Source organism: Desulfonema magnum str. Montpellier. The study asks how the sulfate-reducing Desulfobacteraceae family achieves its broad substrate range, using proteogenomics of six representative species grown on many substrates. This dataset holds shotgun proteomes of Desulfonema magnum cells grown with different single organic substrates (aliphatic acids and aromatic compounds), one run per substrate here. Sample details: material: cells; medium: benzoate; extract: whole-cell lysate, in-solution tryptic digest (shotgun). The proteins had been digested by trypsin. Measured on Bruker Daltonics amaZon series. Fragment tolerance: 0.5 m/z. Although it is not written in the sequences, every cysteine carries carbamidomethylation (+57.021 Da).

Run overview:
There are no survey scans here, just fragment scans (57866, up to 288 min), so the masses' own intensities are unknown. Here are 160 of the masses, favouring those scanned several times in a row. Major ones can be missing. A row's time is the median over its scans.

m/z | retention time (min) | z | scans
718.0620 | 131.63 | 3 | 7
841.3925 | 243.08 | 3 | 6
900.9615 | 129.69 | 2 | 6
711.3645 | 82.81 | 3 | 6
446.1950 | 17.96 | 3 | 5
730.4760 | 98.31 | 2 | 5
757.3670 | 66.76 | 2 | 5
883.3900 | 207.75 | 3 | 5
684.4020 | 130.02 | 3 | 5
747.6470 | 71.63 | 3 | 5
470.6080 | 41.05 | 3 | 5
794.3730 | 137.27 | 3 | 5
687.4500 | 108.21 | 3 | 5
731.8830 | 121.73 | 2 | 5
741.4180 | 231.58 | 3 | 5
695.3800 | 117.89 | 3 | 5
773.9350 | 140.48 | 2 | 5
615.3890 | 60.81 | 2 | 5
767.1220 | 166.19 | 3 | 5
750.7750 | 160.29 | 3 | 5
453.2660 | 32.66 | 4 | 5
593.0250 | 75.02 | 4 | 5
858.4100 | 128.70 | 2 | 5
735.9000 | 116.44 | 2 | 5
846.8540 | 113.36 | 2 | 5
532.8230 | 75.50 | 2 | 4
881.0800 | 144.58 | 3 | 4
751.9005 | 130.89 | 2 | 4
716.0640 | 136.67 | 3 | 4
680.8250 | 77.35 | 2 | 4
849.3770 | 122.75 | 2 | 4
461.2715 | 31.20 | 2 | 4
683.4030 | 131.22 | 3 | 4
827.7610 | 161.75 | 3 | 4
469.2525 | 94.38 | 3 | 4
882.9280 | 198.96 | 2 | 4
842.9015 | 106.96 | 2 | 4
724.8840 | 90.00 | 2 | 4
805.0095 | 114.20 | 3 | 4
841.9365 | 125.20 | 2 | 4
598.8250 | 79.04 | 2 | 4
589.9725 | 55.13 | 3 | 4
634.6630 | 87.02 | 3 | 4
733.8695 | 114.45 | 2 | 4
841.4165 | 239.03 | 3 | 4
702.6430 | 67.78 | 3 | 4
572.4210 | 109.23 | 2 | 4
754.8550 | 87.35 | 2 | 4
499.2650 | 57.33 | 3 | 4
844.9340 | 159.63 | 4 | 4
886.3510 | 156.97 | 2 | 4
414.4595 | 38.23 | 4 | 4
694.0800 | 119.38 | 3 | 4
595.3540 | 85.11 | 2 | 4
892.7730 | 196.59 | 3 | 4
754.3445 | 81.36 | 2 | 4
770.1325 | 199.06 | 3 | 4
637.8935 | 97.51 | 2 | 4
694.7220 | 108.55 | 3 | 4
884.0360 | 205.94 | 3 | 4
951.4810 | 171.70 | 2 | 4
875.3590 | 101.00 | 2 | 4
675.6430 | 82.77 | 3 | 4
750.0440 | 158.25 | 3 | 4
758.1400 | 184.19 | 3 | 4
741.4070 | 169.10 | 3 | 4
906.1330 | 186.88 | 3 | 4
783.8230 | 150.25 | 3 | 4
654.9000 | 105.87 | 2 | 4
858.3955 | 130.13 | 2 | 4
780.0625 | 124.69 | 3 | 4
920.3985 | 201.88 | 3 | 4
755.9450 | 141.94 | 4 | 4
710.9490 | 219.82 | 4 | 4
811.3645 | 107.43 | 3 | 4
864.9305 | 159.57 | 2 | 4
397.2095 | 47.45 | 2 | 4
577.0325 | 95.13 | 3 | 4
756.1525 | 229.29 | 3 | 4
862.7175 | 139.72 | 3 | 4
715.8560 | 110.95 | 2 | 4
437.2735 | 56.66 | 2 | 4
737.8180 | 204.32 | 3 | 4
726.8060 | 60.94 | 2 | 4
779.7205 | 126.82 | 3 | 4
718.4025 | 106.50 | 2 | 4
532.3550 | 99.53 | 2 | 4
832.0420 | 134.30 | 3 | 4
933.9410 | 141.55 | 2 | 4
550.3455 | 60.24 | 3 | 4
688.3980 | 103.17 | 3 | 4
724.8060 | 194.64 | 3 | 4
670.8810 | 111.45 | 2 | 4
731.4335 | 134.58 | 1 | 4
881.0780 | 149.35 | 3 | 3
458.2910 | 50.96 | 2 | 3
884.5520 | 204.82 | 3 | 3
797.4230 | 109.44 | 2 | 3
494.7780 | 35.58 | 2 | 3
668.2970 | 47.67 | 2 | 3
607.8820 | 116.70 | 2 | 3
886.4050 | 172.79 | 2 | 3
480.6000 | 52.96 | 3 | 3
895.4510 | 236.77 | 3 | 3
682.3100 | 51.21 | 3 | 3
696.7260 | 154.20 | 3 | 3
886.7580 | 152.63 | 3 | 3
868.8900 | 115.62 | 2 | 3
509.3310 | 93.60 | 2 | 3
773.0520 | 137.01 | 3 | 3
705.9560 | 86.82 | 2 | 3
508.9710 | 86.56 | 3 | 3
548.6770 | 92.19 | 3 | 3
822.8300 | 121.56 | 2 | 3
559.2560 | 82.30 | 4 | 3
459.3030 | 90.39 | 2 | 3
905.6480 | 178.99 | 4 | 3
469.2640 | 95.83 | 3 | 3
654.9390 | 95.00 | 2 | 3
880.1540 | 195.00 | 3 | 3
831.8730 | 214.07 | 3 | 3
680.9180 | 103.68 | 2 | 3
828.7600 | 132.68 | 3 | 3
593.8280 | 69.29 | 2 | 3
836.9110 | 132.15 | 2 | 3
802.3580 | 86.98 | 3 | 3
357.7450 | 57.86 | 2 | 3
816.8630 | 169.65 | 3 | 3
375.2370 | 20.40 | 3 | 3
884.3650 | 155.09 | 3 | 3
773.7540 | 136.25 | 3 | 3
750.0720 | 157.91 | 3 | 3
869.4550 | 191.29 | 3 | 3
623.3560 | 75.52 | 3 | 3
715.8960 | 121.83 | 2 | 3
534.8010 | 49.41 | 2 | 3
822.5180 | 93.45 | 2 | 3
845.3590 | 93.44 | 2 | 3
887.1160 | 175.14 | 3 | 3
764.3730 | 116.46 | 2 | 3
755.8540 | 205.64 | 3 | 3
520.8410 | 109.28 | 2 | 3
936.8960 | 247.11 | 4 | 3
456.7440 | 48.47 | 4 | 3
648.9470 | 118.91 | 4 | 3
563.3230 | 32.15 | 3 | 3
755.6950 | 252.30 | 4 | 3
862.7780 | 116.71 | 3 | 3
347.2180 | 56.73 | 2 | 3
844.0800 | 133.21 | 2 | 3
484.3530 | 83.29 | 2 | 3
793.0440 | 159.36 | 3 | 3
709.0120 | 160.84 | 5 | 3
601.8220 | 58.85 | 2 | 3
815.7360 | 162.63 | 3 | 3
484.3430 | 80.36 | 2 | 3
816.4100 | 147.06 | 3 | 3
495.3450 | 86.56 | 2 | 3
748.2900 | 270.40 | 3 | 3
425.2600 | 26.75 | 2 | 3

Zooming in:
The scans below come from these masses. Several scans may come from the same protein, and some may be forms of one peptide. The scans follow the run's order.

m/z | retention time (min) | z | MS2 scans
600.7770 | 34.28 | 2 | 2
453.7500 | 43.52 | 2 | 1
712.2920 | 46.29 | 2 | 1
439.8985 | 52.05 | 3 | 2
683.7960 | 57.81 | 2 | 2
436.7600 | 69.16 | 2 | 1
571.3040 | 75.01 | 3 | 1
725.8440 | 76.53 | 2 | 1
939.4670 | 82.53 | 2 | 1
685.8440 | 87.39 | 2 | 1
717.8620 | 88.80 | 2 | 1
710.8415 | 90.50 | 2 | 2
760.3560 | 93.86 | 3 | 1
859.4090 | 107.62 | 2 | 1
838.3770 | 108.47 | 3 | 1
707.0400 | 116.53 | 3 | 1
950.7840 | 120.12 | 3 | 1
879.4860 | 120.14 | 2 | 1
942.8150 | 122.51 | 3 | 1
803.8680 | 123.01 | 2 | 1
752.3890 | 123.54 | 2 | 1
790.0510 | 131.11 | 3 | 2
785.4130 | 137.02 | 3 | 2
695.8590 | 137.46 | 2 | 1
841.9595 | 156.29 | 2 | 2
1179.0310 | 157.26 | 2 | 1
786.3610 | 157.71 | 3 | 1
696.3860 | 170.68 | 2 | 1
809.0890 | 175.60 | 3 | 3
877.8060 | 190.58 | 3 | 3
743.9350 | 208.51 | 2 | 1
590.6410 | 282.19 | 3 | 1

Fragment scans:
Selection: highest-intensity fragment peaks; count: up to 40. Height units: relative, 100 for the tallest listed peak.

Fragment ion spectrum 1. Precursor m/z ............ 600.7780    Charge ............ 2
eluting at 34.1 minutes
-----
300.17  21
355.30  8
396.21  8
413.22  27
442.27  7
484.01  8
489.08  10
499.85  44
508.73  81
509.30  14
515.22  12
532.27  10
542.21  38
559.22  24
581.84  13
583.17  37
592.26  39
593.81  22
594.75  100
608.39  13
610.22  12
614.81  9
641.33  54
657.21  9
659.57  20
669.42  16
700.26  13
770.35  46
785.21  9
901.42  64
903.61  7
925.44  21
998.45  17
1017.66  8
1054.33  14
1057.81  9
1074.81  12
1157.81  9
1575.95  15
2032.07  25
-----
Top hit: LADMEVEHEK (very high)
Annotation: b3 at 300.17 | y3-NH3 at 396.21 | y3 or b4-H2O at 413.22 | y7-H2O++ at 442.27 | y8-H2O++ at 499.85 | y8++ at 508.73 | a5 at 532.27 | y4 at 542.21 | prec-H2O++ at 592.26 | y5 at 641.33 | y6 at 770.35 | y7 at 901.42 | b8 at 925.44 | y8-H2O at 998.45 | b9 at 1054.33

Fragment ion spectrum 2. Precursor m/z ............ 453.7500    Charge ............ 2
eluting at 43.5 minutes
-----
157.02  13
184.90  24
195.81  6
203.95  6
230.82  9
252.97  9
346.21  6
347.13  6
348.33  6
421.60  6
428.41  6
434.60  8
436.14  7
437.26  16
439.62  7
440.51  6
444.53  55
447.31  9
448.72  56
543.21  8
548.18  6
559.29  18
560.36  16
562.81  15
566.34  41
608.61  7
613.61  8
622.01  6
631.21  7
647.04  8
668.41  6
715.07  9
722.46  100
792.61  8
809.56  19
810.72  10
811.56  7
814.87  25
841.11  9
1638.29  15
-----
Top hit: PSYVIAEK (very high)
Annotation: a2 at 157.02 | b2 at 184.90 | y4++ at 230.82 | b3 at 348.33 | prec-H2O++ at 444.53 | b4 at 447.31 | y5 at 559.29 | b6-H2O at 613.61 | b6 at 631.21 | y6 at 722.46 | y7-NH3 at 792.61 | y7 at 809.56 | y7 isotope at 810.72

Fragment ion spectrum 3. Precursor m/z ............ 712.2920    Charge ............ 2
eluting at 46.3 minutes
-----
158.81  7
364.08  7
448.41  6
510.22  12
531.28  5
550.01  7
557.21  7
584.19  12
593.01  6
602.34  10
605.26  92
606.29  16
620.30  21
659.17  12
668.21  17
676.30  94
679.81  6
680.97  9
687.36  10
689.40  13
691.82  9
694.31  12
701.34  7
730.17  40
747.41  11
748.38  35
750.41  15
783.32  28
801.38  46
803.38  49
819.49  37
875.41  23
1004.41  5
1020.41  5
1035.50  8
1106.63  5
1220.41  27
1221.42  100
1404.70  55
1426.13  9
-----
Top hit: TTWCAGAAPSGCGK (very high)
Annotation: y3 at 364.08 | b4-H2O at 531.28 | b5-H2O at 602.34 | y6 at 605.26 | y6 isotope at 606.29 | b5 at 620.30 | b6-H2O at 659.17 | y7 at 676.30 | y8 at 747.41 | b7 at 748.38 | b8-H2O at 801.38 | b8 at 819.49 | y10 at 875.41 | y11 at 1035.50 | b12 at 1220.41 | y12 at 1221.42

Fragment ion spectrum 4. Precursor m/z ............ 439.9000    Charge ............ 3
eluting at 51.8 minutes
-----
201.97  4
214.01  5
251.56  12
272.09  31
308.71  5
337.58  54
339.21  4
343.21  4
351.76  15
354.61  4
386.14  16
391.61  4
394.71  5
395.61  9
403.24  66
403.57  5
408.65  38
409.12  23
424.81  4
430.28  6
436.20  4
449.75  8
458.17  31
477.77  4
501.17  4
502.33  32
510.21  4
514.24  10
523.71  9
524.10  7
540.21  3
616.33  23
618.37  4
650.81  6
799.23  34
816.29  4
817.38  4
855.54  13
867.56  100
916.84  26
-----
Top hit: SLAMQERAKQR (low)
Annotation: y4++ at 251.56 | b3 at 272.09 | b4 at 403.24 | b7++ at 408.65 | y7-NH3++ or y7-H2O++ at 449.75 | y7++ at 458.17 | y4 at 502.33 | b5-NH3 at 514.24 | y8++ at 523.71 | y10++ at 616.33 | b7 at 816.29

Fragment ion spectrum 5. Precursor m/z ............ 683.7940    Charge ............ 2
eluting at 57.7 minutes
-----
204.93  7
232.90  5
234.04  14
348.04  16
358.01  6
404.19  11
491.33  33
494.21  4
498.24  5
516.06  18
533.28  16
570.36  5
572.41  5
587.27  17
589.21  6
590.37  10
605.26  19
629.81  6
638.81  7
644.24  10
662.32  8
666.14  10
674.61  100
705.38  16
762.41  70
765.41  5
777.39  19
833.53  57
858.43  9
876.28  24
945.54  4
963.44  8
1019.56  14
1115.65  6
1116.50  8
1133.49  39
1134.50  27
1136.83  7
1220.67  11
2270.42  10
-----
Top hit: TMDGEAGDVSGLSK (very high)
Annotation: y2 at 234.04 | b3 at 348.04 | y4 at 404.19 | y5 at 491.33 | b5-H2O at 516.06 | y6-H2O at 572.41 | b6-H2O at 587.27 | y6 at 590.37 | b6 at 605.26 | b7-H2O at 644.24 | b7 at 662.32 | prec-H2O++ at 674.61 | y7 at 705.38 | y8 at 762.41 | b8 at 777.39 | y9 at 833.53 | b9-H2O at 858.43 | b9 at 876.28 | y10-NH3 at 945.54 | b10 at 963.44 | y11 at 1019.56 | b12-H2O at 1115.65 | y12-H2O at 1116.50 | b12 at 1133.49 | y12 at 1134.50 | b13 at 1220.67

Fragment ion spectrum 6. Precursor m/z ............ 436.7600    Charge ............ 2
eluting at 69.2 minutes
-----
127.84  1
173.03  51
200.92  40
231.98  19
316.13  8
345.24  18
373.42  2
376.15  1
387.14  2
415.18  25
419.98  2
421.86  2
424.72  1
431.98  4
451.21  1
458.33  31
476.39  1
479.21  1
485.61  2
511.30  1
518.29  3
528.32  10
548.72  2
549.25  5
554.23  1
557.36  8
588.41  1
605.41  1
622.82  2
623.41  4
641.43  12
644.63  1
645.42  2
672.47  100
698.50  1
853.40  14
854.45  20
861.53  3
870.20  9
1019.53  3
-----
Top hit: TVDVILGR (very high)
Annotation: a2 at 173.03 | y2 at 231.98 | b3 at 316.13 | y3 at 345.24 | b4 at 415.18 | y4 at 458.33 | b5 at 528.32 | y5 at 557.36 | b6-H2O at 623.41 | b6 at 641.43 | y6 at 672.47

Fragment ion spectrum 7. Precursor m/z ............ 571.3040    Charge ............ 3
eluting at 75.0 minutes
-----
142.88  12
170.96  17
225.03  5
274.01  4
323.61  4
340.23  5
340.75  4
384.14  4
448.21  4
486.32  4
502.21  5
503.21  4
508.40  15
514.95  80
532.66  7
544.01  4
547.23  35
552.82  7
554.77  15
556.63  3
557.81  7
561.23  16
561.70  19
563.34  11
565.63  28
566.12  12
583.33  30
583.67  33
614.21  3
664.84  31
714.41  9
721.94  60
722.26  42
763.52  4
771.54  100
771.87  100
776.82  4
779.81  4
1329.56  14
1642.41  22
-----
Top hit: AVVNYGCGLVNPGHVR (very high)
Annotation: a2 at 142.88 | b2 at 170.96 | y2 at 274.01 | y6++ at 340.23 | b4 at 384.14 | b10-H2O++ at 508.40 | y14+++ at 514.95 | b5 at 547.23 | y10++ at 554.77 | y11++ at 583.67 | y12++ at 664.84 | y13++ at 721.94 | y14++ at 771.87

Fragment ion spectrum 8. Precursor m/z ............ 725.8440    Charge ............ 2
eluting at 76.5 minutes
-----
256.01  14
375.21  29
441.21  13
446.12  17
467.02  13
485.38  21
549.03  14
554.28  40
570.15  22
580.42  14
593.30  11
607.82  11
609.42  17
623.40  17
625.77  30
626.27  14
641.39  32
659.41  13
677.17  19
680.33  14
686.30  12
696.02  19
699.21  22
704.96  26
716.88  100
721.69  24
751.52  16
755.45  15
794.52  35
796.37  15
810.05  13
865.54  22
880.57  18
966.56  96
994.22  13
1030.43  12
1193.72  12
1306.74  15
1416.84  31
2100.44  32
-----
Top hit: LADNAPDLSPM[Oxidation]YK (high)
Annotation: b5 at 485.38 | y4 at 554.28 | y5-H2O at 623.40 | y5 at 641.39 | b7-NH3 at 680.33 | prec-H2O++ at 716.88 | b9-NH3 at 880.57 | y8 at 966.56

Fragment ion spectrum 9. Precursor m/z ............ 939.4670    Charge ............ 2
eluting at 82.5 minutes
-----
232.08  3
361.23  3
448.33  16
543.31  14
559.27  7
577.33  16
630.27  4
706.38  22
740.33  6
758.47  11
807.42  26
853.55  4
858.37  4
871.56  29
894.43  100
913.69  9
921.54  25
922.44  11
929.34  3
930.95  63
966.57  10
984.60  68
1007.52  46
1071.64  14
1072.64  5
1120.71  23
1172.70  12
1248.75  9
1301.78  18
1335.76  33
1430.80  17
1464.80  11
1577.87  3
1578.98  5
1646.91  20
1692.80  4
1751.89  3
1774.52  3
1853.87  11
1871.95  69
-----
Top hit: GKDIESQLLSTEESEGR (very high)
Annotation: y2 at 232.08 | y3 at 361.23 | y4 at 448.33 | b5 at 543.31 | y5-H2O at 559.27 | y5 at 577.33 | b6 at 630.27 | y6 at 706.38 | b7-H2O at 740.33 | b7 at 758.47 | y7 at 807.42 | b8-H2O at 853.55 | b8 at 871.56 | y8 at 894.43 | prec-H2O++ at 930.95 | b9-H2O at 966.57 | b9 at 984.60 | y9 at 1007.52 | b10 at 1071.64 | b10 isotope at 1072.64 | y10 at 1120.71 | b11 at 1172.70 | y11 at 1248.75 | b12 at 1301.78 | y12 at 1335.76 | b13 at 1430.80 | y13 at 1464.80 | y14 at 1577.87 | b15 at 1646.91 | y15 at 1692.80

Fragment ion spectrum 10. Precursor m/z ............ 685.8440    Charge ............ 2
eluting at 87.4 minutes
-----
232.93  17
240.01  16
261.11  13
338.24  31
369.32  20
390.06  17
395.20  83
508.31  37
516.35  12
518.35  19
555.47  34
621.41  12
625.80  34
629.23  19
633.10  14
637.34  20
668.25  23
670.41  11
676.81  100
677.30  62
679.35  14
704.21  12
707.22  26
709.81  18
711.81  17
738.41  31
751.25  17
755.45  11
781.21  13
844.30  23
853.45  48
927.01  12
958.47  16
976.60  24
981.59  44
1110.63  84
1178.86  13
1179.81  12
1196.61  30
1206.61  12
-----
Top hit: LFEQDTEIGYR (very high)
Annotation: b2 at 261.11 | y2 at 338.24 | y3 at 395.20 | y4 at 508.31 | b4 at 518.35 | y5 at 637.34 | prec-H2O++ at 676.81 | y6 at 738.41 | y7 at 853.45 | b8-H2O at 958.47 | b8 at 976.60 | y8 at 981.59 | y9 at 1110.63 | b10 at 1196.61

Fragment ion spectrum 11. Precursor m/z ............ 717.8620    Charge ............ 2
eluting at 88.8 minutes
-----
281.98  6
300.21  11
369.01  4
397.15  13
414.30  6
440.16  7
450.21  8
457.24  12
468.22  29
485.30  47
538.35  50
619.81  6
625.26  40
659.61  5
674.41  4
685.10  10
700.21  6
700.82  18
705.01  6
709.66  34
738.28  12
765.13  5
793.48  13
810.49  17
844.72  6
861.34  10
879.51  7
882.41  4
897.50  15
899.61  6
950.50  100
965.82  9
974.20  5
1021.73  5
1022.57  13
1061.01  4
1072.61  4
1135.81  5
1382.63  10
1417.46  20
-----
Compared with scan 8, the neutral mass is about 15.96 Da lighter. The peaks in common include scan 8's b5. Moved by the same mass: that scan's y4 to 538.35, y5 to 625.26, y8 to 950.50.
Top hit: LADNAPDLSPMYK (very high)
Annotation: b3 at 300.21 | b4-NH3 at 397.15 | b4 at 414.30 | a5 at 457.24 | b5-NH3 at 468.22 | b5 at 485.30 | y4 at 538.35 | y5 at 625.26 | y6 at 738.28 | b8-NH3 at 793.48 | b8 at 810.49 | b9-H2O at 879.51 | b9 at 897.50 | y8 at 950.50 | y9 at 1021.73

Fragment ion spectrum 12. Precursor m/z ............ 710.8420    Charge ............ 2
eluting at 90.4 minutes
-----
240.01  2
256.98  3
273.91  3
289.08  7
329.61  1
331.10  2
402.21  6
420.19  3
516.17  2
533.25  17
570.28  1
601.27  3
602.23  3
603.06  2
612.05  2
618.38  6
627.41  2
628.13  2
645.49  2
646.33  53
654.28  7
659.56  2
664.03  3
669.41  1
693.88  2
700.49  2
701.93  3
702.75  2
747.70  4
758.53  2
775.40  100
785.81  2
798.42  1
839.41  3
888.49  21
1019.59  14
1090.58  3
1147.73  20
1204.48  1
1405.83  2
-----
Top hit: LCGAMIPEEMAAK (very high)
Annotation: y3 at 289.08 | b3 at 331.10 | y4 at 420.19 | b5 at 533.25 | a6 at 618.38 | b6 at 646.33 | y12++ at 654.28 | prec-H2O++ at 701.93 | y7 at 775.40 | y8 at 888.49 | y9 at 1019.59 | y10 at 1090.58 | y11 at 1147.73

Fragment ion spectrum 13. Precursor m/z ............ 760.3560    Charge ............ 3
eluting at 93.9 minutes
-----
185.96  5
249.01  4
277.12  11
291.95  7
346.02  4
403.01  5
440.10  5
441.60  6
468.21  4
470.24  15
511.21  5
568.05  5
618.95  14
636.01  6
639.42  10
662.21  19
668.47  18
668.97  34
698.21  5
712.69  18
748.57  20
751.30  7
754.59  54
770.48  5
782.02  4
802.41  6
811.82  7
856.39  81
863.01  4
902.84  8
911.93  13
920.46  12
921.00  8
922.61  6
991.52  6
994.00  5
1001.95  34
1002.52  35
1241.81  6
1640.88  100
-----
Top hit: FEYQATDSTPAEPEKIPMPK (high)
Annotation: b2 at 277.12 | b3 at 440.10 | y8++ or y13-NH3+++ at 470.24 | y11++ at 618.95 | b5 at 639.42 | y18+++ at 668.47 | y13++ at 712.69 | prec-H2O+++ at 754.59 | y14++ at 770.48 | y16++ at 856.39 | y17-H2O++ or y17-NH3++ at 911.93 | y17++ at 920.46 | y8-NH3 at 922.61 | y18++ at 1001.95 | y15 at 1640.88

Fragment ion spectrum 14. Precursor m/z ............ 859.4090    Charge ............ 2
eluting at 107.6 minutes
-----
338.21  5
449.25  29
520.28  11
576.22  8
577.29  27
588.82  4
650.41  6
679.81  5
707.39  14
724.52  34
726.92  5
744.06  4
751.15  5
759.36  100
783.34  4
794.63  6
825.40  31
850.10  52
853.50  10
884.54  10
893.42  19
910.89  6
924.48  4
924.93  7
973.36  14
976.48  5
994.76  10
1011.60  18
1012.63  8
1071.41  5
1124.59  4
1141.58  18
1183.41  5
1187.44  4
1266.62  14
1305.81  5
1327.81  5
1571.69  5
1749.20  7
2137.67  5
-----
Top hit: LSPDYMSVTFGAGGSTK (very high)
Annotation: y5 at 449.25 | y6 at 520.28 | b5 at 576.22 | y7 at 577.29 | b6 at 707.39 | y8 at 724.52 | y15++ at 759.36 | y9 at 825.40 | prec-H2O++ at 850.10 | b8 at 893.42 | y10 at 924.48 | b9-H2O at 976.48 | b9 or y11-NH3 at 994.76 | y11 at 1011.60 | y11 isotope at 1012.63 | b10 at 1141.58 | y13 at 1305.81 | b16 at 1571.69

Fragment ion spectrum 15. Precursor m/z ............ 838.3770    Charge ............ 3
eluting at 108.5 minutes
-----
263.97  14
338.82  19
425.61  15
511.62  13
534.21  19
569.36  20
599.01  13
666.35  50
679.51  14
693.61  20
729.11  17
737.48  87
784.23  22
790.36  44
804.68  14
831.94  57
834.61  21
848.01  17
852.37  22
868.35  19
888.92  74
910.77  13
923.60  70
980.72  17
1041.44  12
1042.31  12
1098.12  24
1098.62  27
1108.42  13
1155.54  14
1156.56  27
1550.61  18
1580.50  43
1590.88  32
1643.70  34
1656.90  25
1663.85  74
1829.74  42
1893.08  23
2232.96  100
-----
Top hit: SGHPDSAGSQFFICVADAPHLDGK (high)
Annotation: y5 at 569.36 | y6 at 666.35 | y7 at 737.48 | y8-H2O at 834.61 | y8 at 852.37 | b17++ at 888.92 | y9 at 923.60 | b20++ at 1041.44 | b21++ at 1098.12 | b22++ at 1155.54 | b15 at 1590.88 | b16-H2O at 1643.70

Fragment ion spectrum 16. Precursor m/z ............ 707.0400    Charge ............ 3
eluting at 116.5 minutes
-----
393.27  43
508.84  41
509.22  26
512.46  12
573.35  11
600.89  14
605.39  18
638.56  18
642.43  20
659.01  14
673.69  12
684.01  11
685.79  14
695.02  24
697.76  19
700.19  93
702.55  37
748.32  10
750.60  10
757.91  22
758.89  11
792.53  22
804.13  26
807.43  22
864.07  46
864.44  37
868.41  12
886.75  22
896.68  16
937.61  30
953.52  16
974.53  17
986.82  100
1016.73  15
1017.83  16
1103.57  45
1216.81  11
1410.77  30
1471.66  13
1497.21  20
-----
Top hit: AAALGEGKFEEPSQVVIFVK (very high)
Annotation: y3 at 393.27 | y9++ at 508.84 | y10++ at 573.35 | b12++ at 600.89 | y5 at 605.39 | y12-H2O++ at 702.55 | b15++ at 757.91 | y14++ at 804.13 | b16++ at 807.43 | b17++ at 864.07 | y15++ at 868.41 | b18++ at 937.61 | y17++ at 953.52 | b10 at 974.53 | b19++ at 986.82 | y9 at 1016.73 | b11 at 1103.57

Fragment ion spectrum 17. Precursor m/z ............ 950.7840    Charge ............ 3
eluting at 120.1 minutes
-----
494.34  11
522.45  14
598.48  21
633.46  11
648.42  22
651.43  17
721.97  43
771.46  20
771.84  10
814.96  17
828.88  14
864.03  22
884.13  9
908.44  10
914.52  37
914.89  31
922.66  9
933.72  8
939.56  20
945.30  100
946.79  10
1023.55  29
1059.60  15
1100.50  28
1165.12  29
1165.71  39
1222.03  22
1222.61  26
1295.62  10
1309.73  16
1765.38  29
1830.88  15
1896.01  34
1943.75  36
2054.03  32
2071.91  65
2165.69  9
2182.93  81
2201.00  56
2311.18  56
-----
Top hit: GFGFIEQEDGNDVFVHHSAINASGFR (very high)
Annotation: a5 at 494.34 | b5 at 522.45 | b6-H2O or y6-H2O at 633.46 | y12++ or y18+++ at 648.42 | y6 or b6 at 651.43 | y13++ at 721.97 | y14++ at 771.46 | y22+++ at 814.96 | y15++ at 828.88 | y23+++ at 864.03 | b8 at 908.44 | y17++ at 914.52 | y9 at 922.66 | b9 at 1023.55 | y10 at 1059.60 | y20++ or b20++ at 1100.50 | y21++ at 1165.12 | y22++ at 1222.03 | b12 at 1309.73 | y19 at 2071.91

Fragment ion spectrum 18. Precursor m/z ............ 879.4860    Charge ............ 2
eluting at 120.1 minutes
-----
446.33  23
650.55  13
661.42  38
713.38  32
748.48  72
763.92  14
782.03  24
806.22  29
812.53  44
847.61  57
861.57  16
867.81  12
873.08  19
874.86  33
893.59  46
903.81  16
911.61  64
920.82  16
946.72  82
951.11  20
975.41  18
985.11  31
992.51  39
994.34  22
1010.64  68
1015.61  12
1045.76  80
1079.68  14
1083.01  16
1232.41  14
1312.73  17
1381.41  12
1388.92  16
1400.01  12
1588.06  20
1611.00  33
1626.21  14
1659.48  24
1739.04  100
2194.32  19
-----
Top hit: ITGVDQVVVVSSQSLVK (high)
Annotation: y4 at 446.33 | y6 at 661.42 | b7 at 713.38 | y7 at 748.48 | b8 at 812.53 | y8 at 847.61 | b9-H2O at 893.59 | b9 at 911.61 | y9 at 946.72 | b10 at 1010.64 | y10 at 1045.76 | b11-H2O at 1079.68 | b13 at 1312.73 | b14 at 1400.01

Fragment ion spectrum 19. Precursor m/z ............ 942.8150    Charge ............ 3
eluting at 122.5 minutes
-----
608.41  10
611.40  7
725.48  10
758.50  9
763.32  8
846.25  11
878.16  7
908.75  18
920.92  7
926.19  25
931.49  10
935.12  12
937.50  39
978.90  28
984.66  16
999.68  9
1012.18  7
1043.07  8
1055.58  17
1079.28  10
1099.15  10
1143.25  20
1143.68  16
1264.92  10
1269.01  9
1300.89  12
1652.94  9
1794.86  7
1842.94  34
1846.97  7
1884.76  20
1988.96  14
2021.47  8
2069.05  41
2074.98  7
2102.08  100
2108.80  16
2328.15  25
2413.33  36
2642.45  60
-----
Compared with scan 9, the neutral mass is about 948.50 Da heavier. Shared peaks include scan 9's b7 and b9. Shifted by that mass: scan 9's y8 to 1842.94 (y17 here), y10 to 2069.05 (y19 here), y13 to 2413.33 (y22 here).
Top hit: GKDIESQLLSTEESEGRELPKPIATV (high)
Annotation: y6-NH3 at 611.40 | y7 at 725.48 | b7 at 758.50 | y14++ at 763.32 | y18++ at 978.90 | b9 at 984.66 | y20++ at 1099.15 | b23++ at 1269.01 | y17 at 1842.94 | b18 at 1988.96 | y19 at 2069.05 | b19 at 2102.08 | y22 at 2413.33

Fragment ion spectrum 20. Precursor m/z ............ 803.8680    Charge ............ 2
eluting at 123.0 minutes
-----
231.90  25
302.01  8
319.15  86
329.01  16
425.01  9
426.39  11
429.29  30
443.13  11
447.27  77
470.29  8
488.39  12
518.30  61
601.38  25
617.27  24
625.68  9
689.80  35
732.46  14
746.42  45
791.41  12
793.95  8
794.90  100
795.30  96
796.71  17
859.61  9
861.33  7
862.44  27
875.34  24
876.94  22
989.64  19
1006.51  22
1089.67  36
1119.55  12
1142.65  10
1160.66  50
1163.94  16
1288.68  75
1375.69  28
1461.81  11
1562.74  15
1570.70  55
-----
Top hit: EVMGALMEEVAQSGR (very high)
Annotation: y2 at 231.90 | y3-NH3 at 302.01 | y3 at 319.15 | y4-H2O or y8-H2O++ at 429.29 | y4 at 447.27 | b5-H2O at 470.29 | b5 at 488.39 | y5 at 518.30 | b6 at 601.38 | y6 at 617.27 | y13++ at 689.80 | b7 at 732.46 | y7 at 746.42 | prec-H2O++ at 794.90 | b8 at 861.33 | y8 at 875.34 | y9 at 1006.51 | b10 at 1089.67 | y10 at 1119.55 | b11-H2O at 1142.65 | b11 at 1160.66 | b12 at 1288.68 | b13 at 1375.69

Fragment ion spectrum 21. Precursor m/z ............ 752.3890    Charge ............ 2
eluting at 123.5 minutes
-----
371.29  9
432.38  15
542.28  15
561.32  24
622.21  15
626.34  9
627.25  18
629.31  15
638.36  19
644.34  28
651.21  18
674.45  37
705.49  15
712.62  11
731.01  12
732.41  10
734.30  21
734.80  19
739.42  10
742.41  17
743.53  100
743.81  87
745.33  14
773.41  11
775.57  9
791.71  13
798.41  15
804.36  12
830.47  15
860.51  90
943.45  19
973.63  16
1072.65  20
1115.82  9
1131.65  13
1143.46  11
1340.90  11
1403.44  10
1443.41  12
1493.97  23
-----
Top hit: LDTSNIDAIEATLK (very high)
Annotation: y4 at 432.38 | y5 at 561.32 | b6-H2O at 626.34 | b6-NH3 at 627.25 | y12++ at 638.36 | b6 at 644.34 | y6 at 674.45 | b7-NH3 at 742.41 | prec-H2O++ at 743.53 | y7 at 745.33 | b8 at 830.47 | y8 at 860.51 | b9 at 943.45 | y9 at 973.63 | b10 at 1072.65 | b11 at 1143.46

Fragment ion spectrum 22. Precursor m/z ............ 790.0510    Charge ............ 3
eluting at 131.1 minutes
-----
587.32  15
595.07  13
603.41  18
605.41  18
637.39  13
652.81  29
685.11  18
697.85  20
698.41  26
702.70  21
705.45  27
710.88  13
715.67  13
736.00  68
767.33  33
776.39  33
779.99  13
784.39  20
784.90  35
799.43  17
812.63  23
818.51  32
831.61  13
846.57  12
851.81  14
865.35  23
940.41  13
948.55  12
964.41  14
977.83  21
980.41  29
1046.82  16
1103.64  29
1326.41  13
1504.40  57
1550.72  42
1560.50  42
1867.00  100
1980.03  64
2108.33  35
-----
Top hit: YPQIFTDLADKQEITDDLDK (high)
Annotation: y5-H2O at 587.32 | y5 at 605.41 | b12++ at 710.88 | y19+++ at 736.00 | prec-H2O+++ at 784.39 | b7 at 865.35 | b16++ at 940.41 | y8 at 948.55 | y16 at 1867.00 | y17 at 1980.03

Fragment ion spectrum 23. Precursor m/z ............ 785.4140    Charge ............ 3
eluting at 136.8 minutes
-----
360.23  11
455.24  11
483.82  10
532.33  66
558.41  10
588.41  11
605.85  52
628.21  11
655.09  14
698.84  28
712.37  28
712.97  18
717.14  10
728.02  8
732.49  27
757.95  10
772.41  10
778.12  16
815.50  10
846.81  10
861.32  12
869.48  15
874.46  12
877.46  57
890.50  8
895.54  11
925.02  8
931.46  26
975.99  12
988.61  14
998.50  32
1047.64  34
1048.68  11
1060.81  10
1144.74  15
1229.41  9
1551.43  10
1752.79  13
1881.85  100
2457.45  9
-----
Top hit: LFVLEDDVNVFPGHGPATTIGR (very high)
Annotation: b3 at 360.23 | b4-H2O or y9++ at 455.24 | y10++ at 483.82 | y11++ at 532.33 | y12++ at 605.85 | y18+++ at 628.21 | y13++ at 655.09 | y20+++ at 698.84 | y14++ at 712.37 | y8 at 772.41 | b17-H2O++ at 895.54 | b8 at 931.46 | y19++ at 998.50 | y20++ at 1047.64 | b10 at 1144.74 | y17 at 1752.79 | y18 at 1881.85

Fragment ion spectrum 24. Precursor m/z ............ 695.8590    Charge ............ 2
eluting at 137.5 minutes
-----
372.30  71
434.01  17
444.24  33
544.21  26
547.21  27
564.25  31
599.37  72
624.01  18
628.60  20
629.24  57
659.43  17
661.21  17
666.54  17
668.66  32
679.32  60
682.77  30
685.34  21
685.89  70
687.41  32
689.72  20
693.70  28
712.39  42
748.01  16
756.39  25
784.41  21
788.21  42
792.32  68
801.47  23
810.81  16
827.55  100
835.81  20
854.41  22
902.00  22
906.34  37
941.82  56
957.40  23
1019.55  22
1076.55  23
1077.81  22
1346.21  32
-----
Top hit: GMDFIDINLGPAK (very high)
Annotation: y4 at 372.30 | y10++ at 544.21 | b5 at 564.25 | y6 at 599.37 | b6-H2O at 661.21 | b6 at 679.32 | y7 at 712.39 | b7 at 792.32 | y8 at 827.55 | b8 at 906.34 | b9 at 1019.55 | b10 at 1076.55

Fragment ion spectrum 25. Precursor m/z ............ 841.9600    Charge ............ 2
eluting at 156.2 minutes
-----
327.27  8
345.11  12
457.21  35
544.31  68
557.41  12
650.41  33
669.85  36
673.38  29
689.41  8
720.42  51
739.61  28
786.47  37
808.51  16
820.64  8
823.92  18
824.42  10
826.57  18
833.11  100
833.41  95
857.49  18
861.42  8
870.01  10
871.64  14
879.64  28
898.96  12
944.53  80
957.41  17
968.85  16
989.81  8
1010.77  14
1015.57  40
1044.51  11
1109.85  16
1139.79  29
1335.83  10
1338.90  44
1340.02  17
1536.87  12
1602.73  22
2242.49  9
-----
Top hit: ATATPLIASAIESFYK (very high)
Annotation: b4-H2O at 327.27 | b4 at 345.11 | y3 at 457.21 | y4 at 544.31 | b7-H2O at 650.41 | y12++ at 669.85 | y5 at 673.38 | y13++ at 720.42 | b8 at 739.61 | y6 at 786.47 | b9-H2O at 808.51 | b9 at 826.57 | prec-H2O++ at 833.11 | y7 at 857.49 | b10-H2O at 879.64 | y8 at 944.53 | b11 at 1010.77 | y9 at 1015.57 | b12 at 1139.79 | y12 at 1338.90 | y12 isotope at 1340.02 | b15 at 1536.87

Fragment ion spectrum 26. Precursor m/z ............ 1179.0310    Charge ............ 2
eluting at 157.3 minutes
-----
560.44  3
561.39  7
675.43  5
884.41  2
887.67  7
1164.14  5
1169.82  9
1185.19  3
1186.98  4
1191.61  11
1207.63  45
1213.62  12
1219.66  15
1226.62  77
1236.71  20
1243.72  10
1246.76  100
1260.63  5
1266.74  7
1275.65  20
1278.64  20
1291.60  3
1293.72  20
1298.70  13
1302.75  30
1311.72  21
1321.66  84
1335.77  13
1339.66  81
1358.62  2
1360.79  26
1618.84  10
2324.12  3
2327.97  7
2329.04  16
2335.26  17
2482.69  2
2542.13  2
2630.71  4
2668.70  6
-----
Top hit: TACMYICPNDLMVLDPNAMK (high)
Annotation: y5 at 560.44 | y6 at 675.43 | y8 at 887.67 | prec-H2O++ at 1169.82 | b10 at 1226.62 | y11 at 1246.76 | a11 at 1311.72 | b11-H2O at 1321.66 | b11 at 1339.66 | y12 at 1360.79

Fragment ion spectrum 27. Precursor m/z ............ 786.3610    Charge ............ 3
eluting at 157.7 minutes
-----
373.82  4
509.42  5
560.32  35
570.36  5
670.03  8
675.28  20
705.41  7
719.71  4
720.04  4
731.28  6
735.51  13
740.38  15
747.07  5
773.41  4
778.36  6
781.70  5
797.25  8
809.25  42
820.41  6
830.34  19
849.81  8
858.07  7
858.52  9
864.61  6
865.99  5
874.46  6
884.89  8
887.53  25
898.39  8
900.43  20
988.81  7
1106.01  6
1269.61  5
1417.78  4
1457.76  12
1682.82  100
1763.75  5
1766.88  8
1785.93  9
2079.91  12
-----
The same neutral mass as scan 26, in a different charge state and at about the same time. Shared peaks include scan 26's y5, y6 and y8.
Top hit: TACMYICPNDLMVLDPNAMK (high)
Annotation: y5 at 560.32 | y6 at 675.28 | b6 at 740.38 | y14++ at 809.25 | y15++ at 865.99 | y8 at 887.53 | b7 at 900.43 | b19++ at 1106.01 | y13 at 1457.76 | b14 at 1682.82 | b18 at 2079.91

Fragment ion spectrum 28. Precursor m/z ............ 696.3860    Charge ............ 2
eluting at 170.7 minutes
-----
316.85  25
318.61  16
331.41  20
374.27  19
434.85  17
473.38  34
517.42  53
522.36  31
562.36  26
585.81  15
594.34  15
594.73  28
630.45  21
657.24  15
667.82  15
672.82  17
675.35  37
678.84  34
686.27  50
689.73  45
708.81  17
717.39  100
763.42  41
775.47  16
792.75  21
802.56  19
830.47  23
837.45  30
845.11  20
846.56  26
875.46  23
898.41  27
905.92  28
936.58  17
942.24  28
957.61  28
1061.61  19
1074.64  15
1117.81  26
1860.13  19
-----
Top hit: GFLDELSLDALAK (very high)
Annotation: y3 at 331.41 | y5 at 517.42 | b5 at 562.36 | y11++ at 594.73 | y6 at 630.45 | b6-H2O at 657.24 | y12++ at 667.82 | b6 at 675.35 | y7 at 717.39 | y8 at 830.47 | b8 at 875.46 | b10 at 1061.61 | y10 at 1074.64

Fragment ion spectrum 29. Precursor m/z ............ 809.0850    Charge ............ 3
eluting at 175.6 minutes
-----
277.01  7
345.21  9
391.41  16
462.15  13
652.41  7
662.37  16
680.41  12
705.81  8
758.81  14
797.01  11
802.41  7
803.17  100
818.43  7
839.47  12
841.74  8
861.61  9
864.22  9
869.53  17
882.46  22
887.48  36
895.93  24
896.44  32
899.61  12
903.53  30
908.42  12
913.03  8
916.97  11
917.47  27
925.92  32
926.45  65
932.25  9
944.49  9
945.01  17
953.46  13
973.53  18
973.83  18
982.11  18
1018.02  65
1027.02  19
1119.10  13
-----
Top hit: TSAIFDPQGEAELYLQSLADTR (high)
Annotation: a4 at 345.21 | y4 at 462.15 | y6 at 662.37 | b13++ at 680.41 | prec-H2O+++ at 803.17 | b15++ at 818.43 | b16++ at 882.46 | y16++ at 896.44 | y8 at 903.53 | b17-H2O++ at 916.97 | b9 at 917.47 | b17++ at 925.92 | y17-H2O++ at 944.49 | y17++ at 953.46 | b18-H2O++ at 973.53 | b19++ at 1018.02 | y18++ at 1027.02 | y20++ at 1119.10

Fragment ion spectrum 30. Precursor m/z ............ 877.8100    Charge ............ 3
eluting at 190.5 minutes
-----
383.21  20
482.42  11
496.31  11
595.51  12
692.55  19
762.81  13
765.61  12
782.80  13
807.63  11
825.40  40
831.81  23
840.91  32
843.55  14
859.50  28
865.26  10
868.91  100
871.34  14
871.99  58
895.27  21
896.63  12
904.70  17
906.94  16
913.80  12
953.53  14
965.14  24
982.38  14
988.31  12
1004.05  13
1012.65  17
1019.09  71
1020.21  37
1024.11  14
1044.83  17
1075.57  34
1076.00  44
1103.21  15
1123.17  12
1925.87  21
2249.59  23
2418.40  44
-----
Top hit: VIGLVLNWSPVEMAGLHIDPLAMR (high)
Annotation: b4 at 383.21 | b5 at 482.42 | b6 at 595.51 | y15++ at 825.40 | b16-H2O++ or b16-NH3++ at 831.81 | b16++ at 840.91 | y16++ at 868.91 | prec-H2O+++ at 871.99 | b8 at 895.27 | b9 at 982.38 | y18++ at 1019.09 | y19++ at 1076.00

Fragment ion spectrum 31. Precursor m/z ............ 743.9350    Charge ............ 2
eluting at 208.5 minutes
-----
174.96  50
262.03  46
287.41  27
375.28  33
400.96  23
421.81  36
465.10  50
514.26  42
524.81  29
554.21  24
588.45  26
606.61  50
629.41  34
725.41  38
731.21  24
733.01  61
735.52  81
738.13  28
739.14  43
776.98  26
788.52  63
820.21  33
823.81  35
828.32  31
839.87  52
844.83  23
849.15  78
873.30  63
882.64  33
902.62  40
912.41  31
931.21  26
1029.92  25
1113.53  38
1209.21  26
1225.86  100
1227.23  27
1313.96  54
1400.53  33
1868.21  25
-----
Top hit: [Acetyl]-MLLIGESLNVISR (very high)
Annotation: y1 at 174.96 | y2 at 262.03 | b2 at 287.41 | y3 at 375.28 | y5 at 588.45 | y7 at 788.52 | b11 at 1225.86 | y12 at 1313.96

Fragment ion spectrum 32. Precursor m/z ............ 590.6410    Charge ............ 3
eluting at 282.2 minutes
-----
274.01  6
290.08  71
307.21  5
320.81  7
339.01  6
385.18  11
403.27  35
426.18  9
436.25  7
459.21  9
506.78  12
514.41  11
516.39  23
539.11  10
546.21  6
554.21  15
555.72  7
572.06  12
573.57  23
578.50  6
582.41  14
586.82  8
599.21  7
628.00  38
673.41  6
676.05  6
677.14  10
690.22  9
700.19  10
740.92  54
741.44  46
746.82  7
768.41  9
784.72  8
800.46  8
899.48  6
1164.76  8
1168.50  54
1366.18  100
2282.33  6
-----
Top hit: no confident match

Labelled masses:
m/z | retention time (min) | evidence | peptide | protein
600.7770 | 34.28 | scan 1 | LADMEVEHEK | Rubrerythrin (A0A975BVC0)
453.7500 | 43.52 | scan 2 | PSYVIAEK | aprB
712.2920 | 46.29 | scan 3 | TTWCAGAAPSGCGK | pckG
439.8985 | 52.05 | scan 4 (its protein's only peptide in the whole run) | SLAMQERAKQR (uncertain) | Transferase domains-containing protein (A0A975GNL4), if the peptide is right (rests on one peptide)
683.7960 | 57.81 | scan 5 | TMDGEAGDVSGLSK | Pterin-binding domain-containing protein (A0A975BHW6)
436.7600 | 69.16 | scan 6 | TVDVILGR | Pterin-binding domain-containing protein (A0A975BHW6)
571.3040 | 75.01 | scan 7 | AVVNYGCGLVNPGHVR | 2-dehydropantoate 2-reductase (A0A975BJS9)
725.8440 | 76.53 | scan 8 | LADNAPDLSPM[Oxidation]YK | atpA
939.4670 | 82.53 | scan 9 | GKDIESQLLSTEESEGR | aprB
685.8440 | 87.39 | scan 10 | LFEQDTEIGYR | Cyclic nucleotide-binding domain-containing protein (A0A975BL31)
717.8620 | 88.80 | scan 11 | LADNAPDLSPMYK | atpA
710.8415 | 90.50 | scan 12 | LCGAMIPEEMAAK | metF
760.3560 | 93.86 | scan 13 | FEYQATDSTPAEPEKIPMPK | rnfC2
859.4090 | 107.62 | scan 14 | LSPDYMSVTFGAGGSTK | metF
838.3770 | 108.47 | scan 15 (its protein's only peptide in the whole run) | SGHPDSAGSQFFICVADAPHLDGK | ppiA (rests on one peptide)
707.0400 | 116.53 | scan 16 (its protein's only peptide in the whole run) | AAALGEGKFEEPSQVVIFVK | CGGC domain-containing protein (A0A975BUW6) (rests on one peptide)
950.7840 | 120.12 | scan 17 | GFGFIEQEDGNDVFVHHSAINASGFR | cspA4
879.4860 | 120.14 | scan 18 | ITGVDQVVVVSSQSLVK | rnfC2
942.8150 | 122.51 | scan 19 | GKDIESQLLSTEESEGRELPKPIATV | aprB
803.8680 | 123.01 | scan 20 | EVMGALMEEVAQSGR | Cyclic nucleotide-binding domain-containing protein (A0A975BL31)
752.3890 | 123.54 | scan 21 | LDTSNIDAIEATLK | Pterin-binding domain-containing protein (A0A975BHW6)
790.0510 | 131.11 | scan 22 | YPQIFTDLADKQEITDDLDK | atpA
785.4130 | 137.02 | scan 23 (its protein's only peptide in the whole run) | LFVLEDDVNVFPGHGPATTIGR | Beta-lactamase domain-containing protein (A0A975BKH6) (rests on one peptide)
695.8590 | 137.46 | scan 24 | GMDFIDINLGPAK | Pterin-binding domain-containing protein (A0A975BHW6)
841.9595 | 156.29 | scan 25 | ATATPLIASAIESFYK | 2-dehydropantoate 2-reductase (A0A975BJS9)
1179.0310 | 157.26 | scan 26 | TACMYICPNDLMVLDPNAMK | aprB
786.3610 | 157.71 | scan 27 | TACMYICPNDLMVLDPNAMK | aprB
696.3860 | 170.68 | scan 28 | GFLDELSLDALAK | atpA
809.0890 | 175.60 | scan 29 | TSAIFDPQGEAELYLQSLADTR | Rubrerythrin (A0A975BVC0)
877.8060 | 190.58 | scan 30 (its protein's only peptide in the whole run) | VIGLVLNWSPVEMAGLHIDPLAMR | thiG (rests on one peptide)
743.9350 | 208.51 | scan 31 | [Acetyl]-MLLIGESLNVISR | Pterin-binding domain-containing protein (A0A975BHW6)
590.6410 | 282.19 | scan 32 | unassigned | -

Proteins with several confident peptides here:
- Scans 1 and 29: 2 peptides of Rubrerythrin (dnm_079730, A0A975BVC0). These scans cover residues 45-54 and 69-90 of its 159 residues.
- Scans 2, 9, 19, 26 and 27: 4 peptides of Adenylylsulfate reductase, subunit beta (aprB, A0A975BTT8). These scans cover residues 2-9, 19-38 and 120-145 of its 145 residues.
- Scans 5, 6, 21, 24 and 31: 5 peptides of Pterin-binding domain-containing protein (dnm_013350, A0A975BHW6). These scans cover residues 1-13, 38-50, 75-88, 260-273 and 281-288 of its 298 residues.
- Scans 7 and 25: 2 peptides of 2-dehydropantoate 2-reductase (dnm_025910, A0A975BJS9). These scans cover residues 89-104 and 134-149 of its 315 residues.
- Scans 8, 11, 22 and 28: 3 peptides of ATP synthase subunit alpha (atpA, A0A975BXY0). These scans cover residues 304-316, 452-464 and 477-496 of its 513 residues.
- Scans 10 and 20: 2 peptides of Cyclic nucleotide-binding domain-containing protein (dnm_034430, A0A975BL31). These scans cover residues 118-128 and 173-187 of its 249 residues.
- Scans 12 and 14: 2 peptides of Methylenetetrahydrofolate reductase (metF, A0A975GSR5). These scans cover residues 41-57 and 221-233 of its 292 residues.
- Scans 13 and 18: 2 peptides of Ion-translocating oxidoreductase complex, subunit C (rnfC2, A0A975GSK6). These scans cover residues 14-33 and 185-201 of its 430 residues.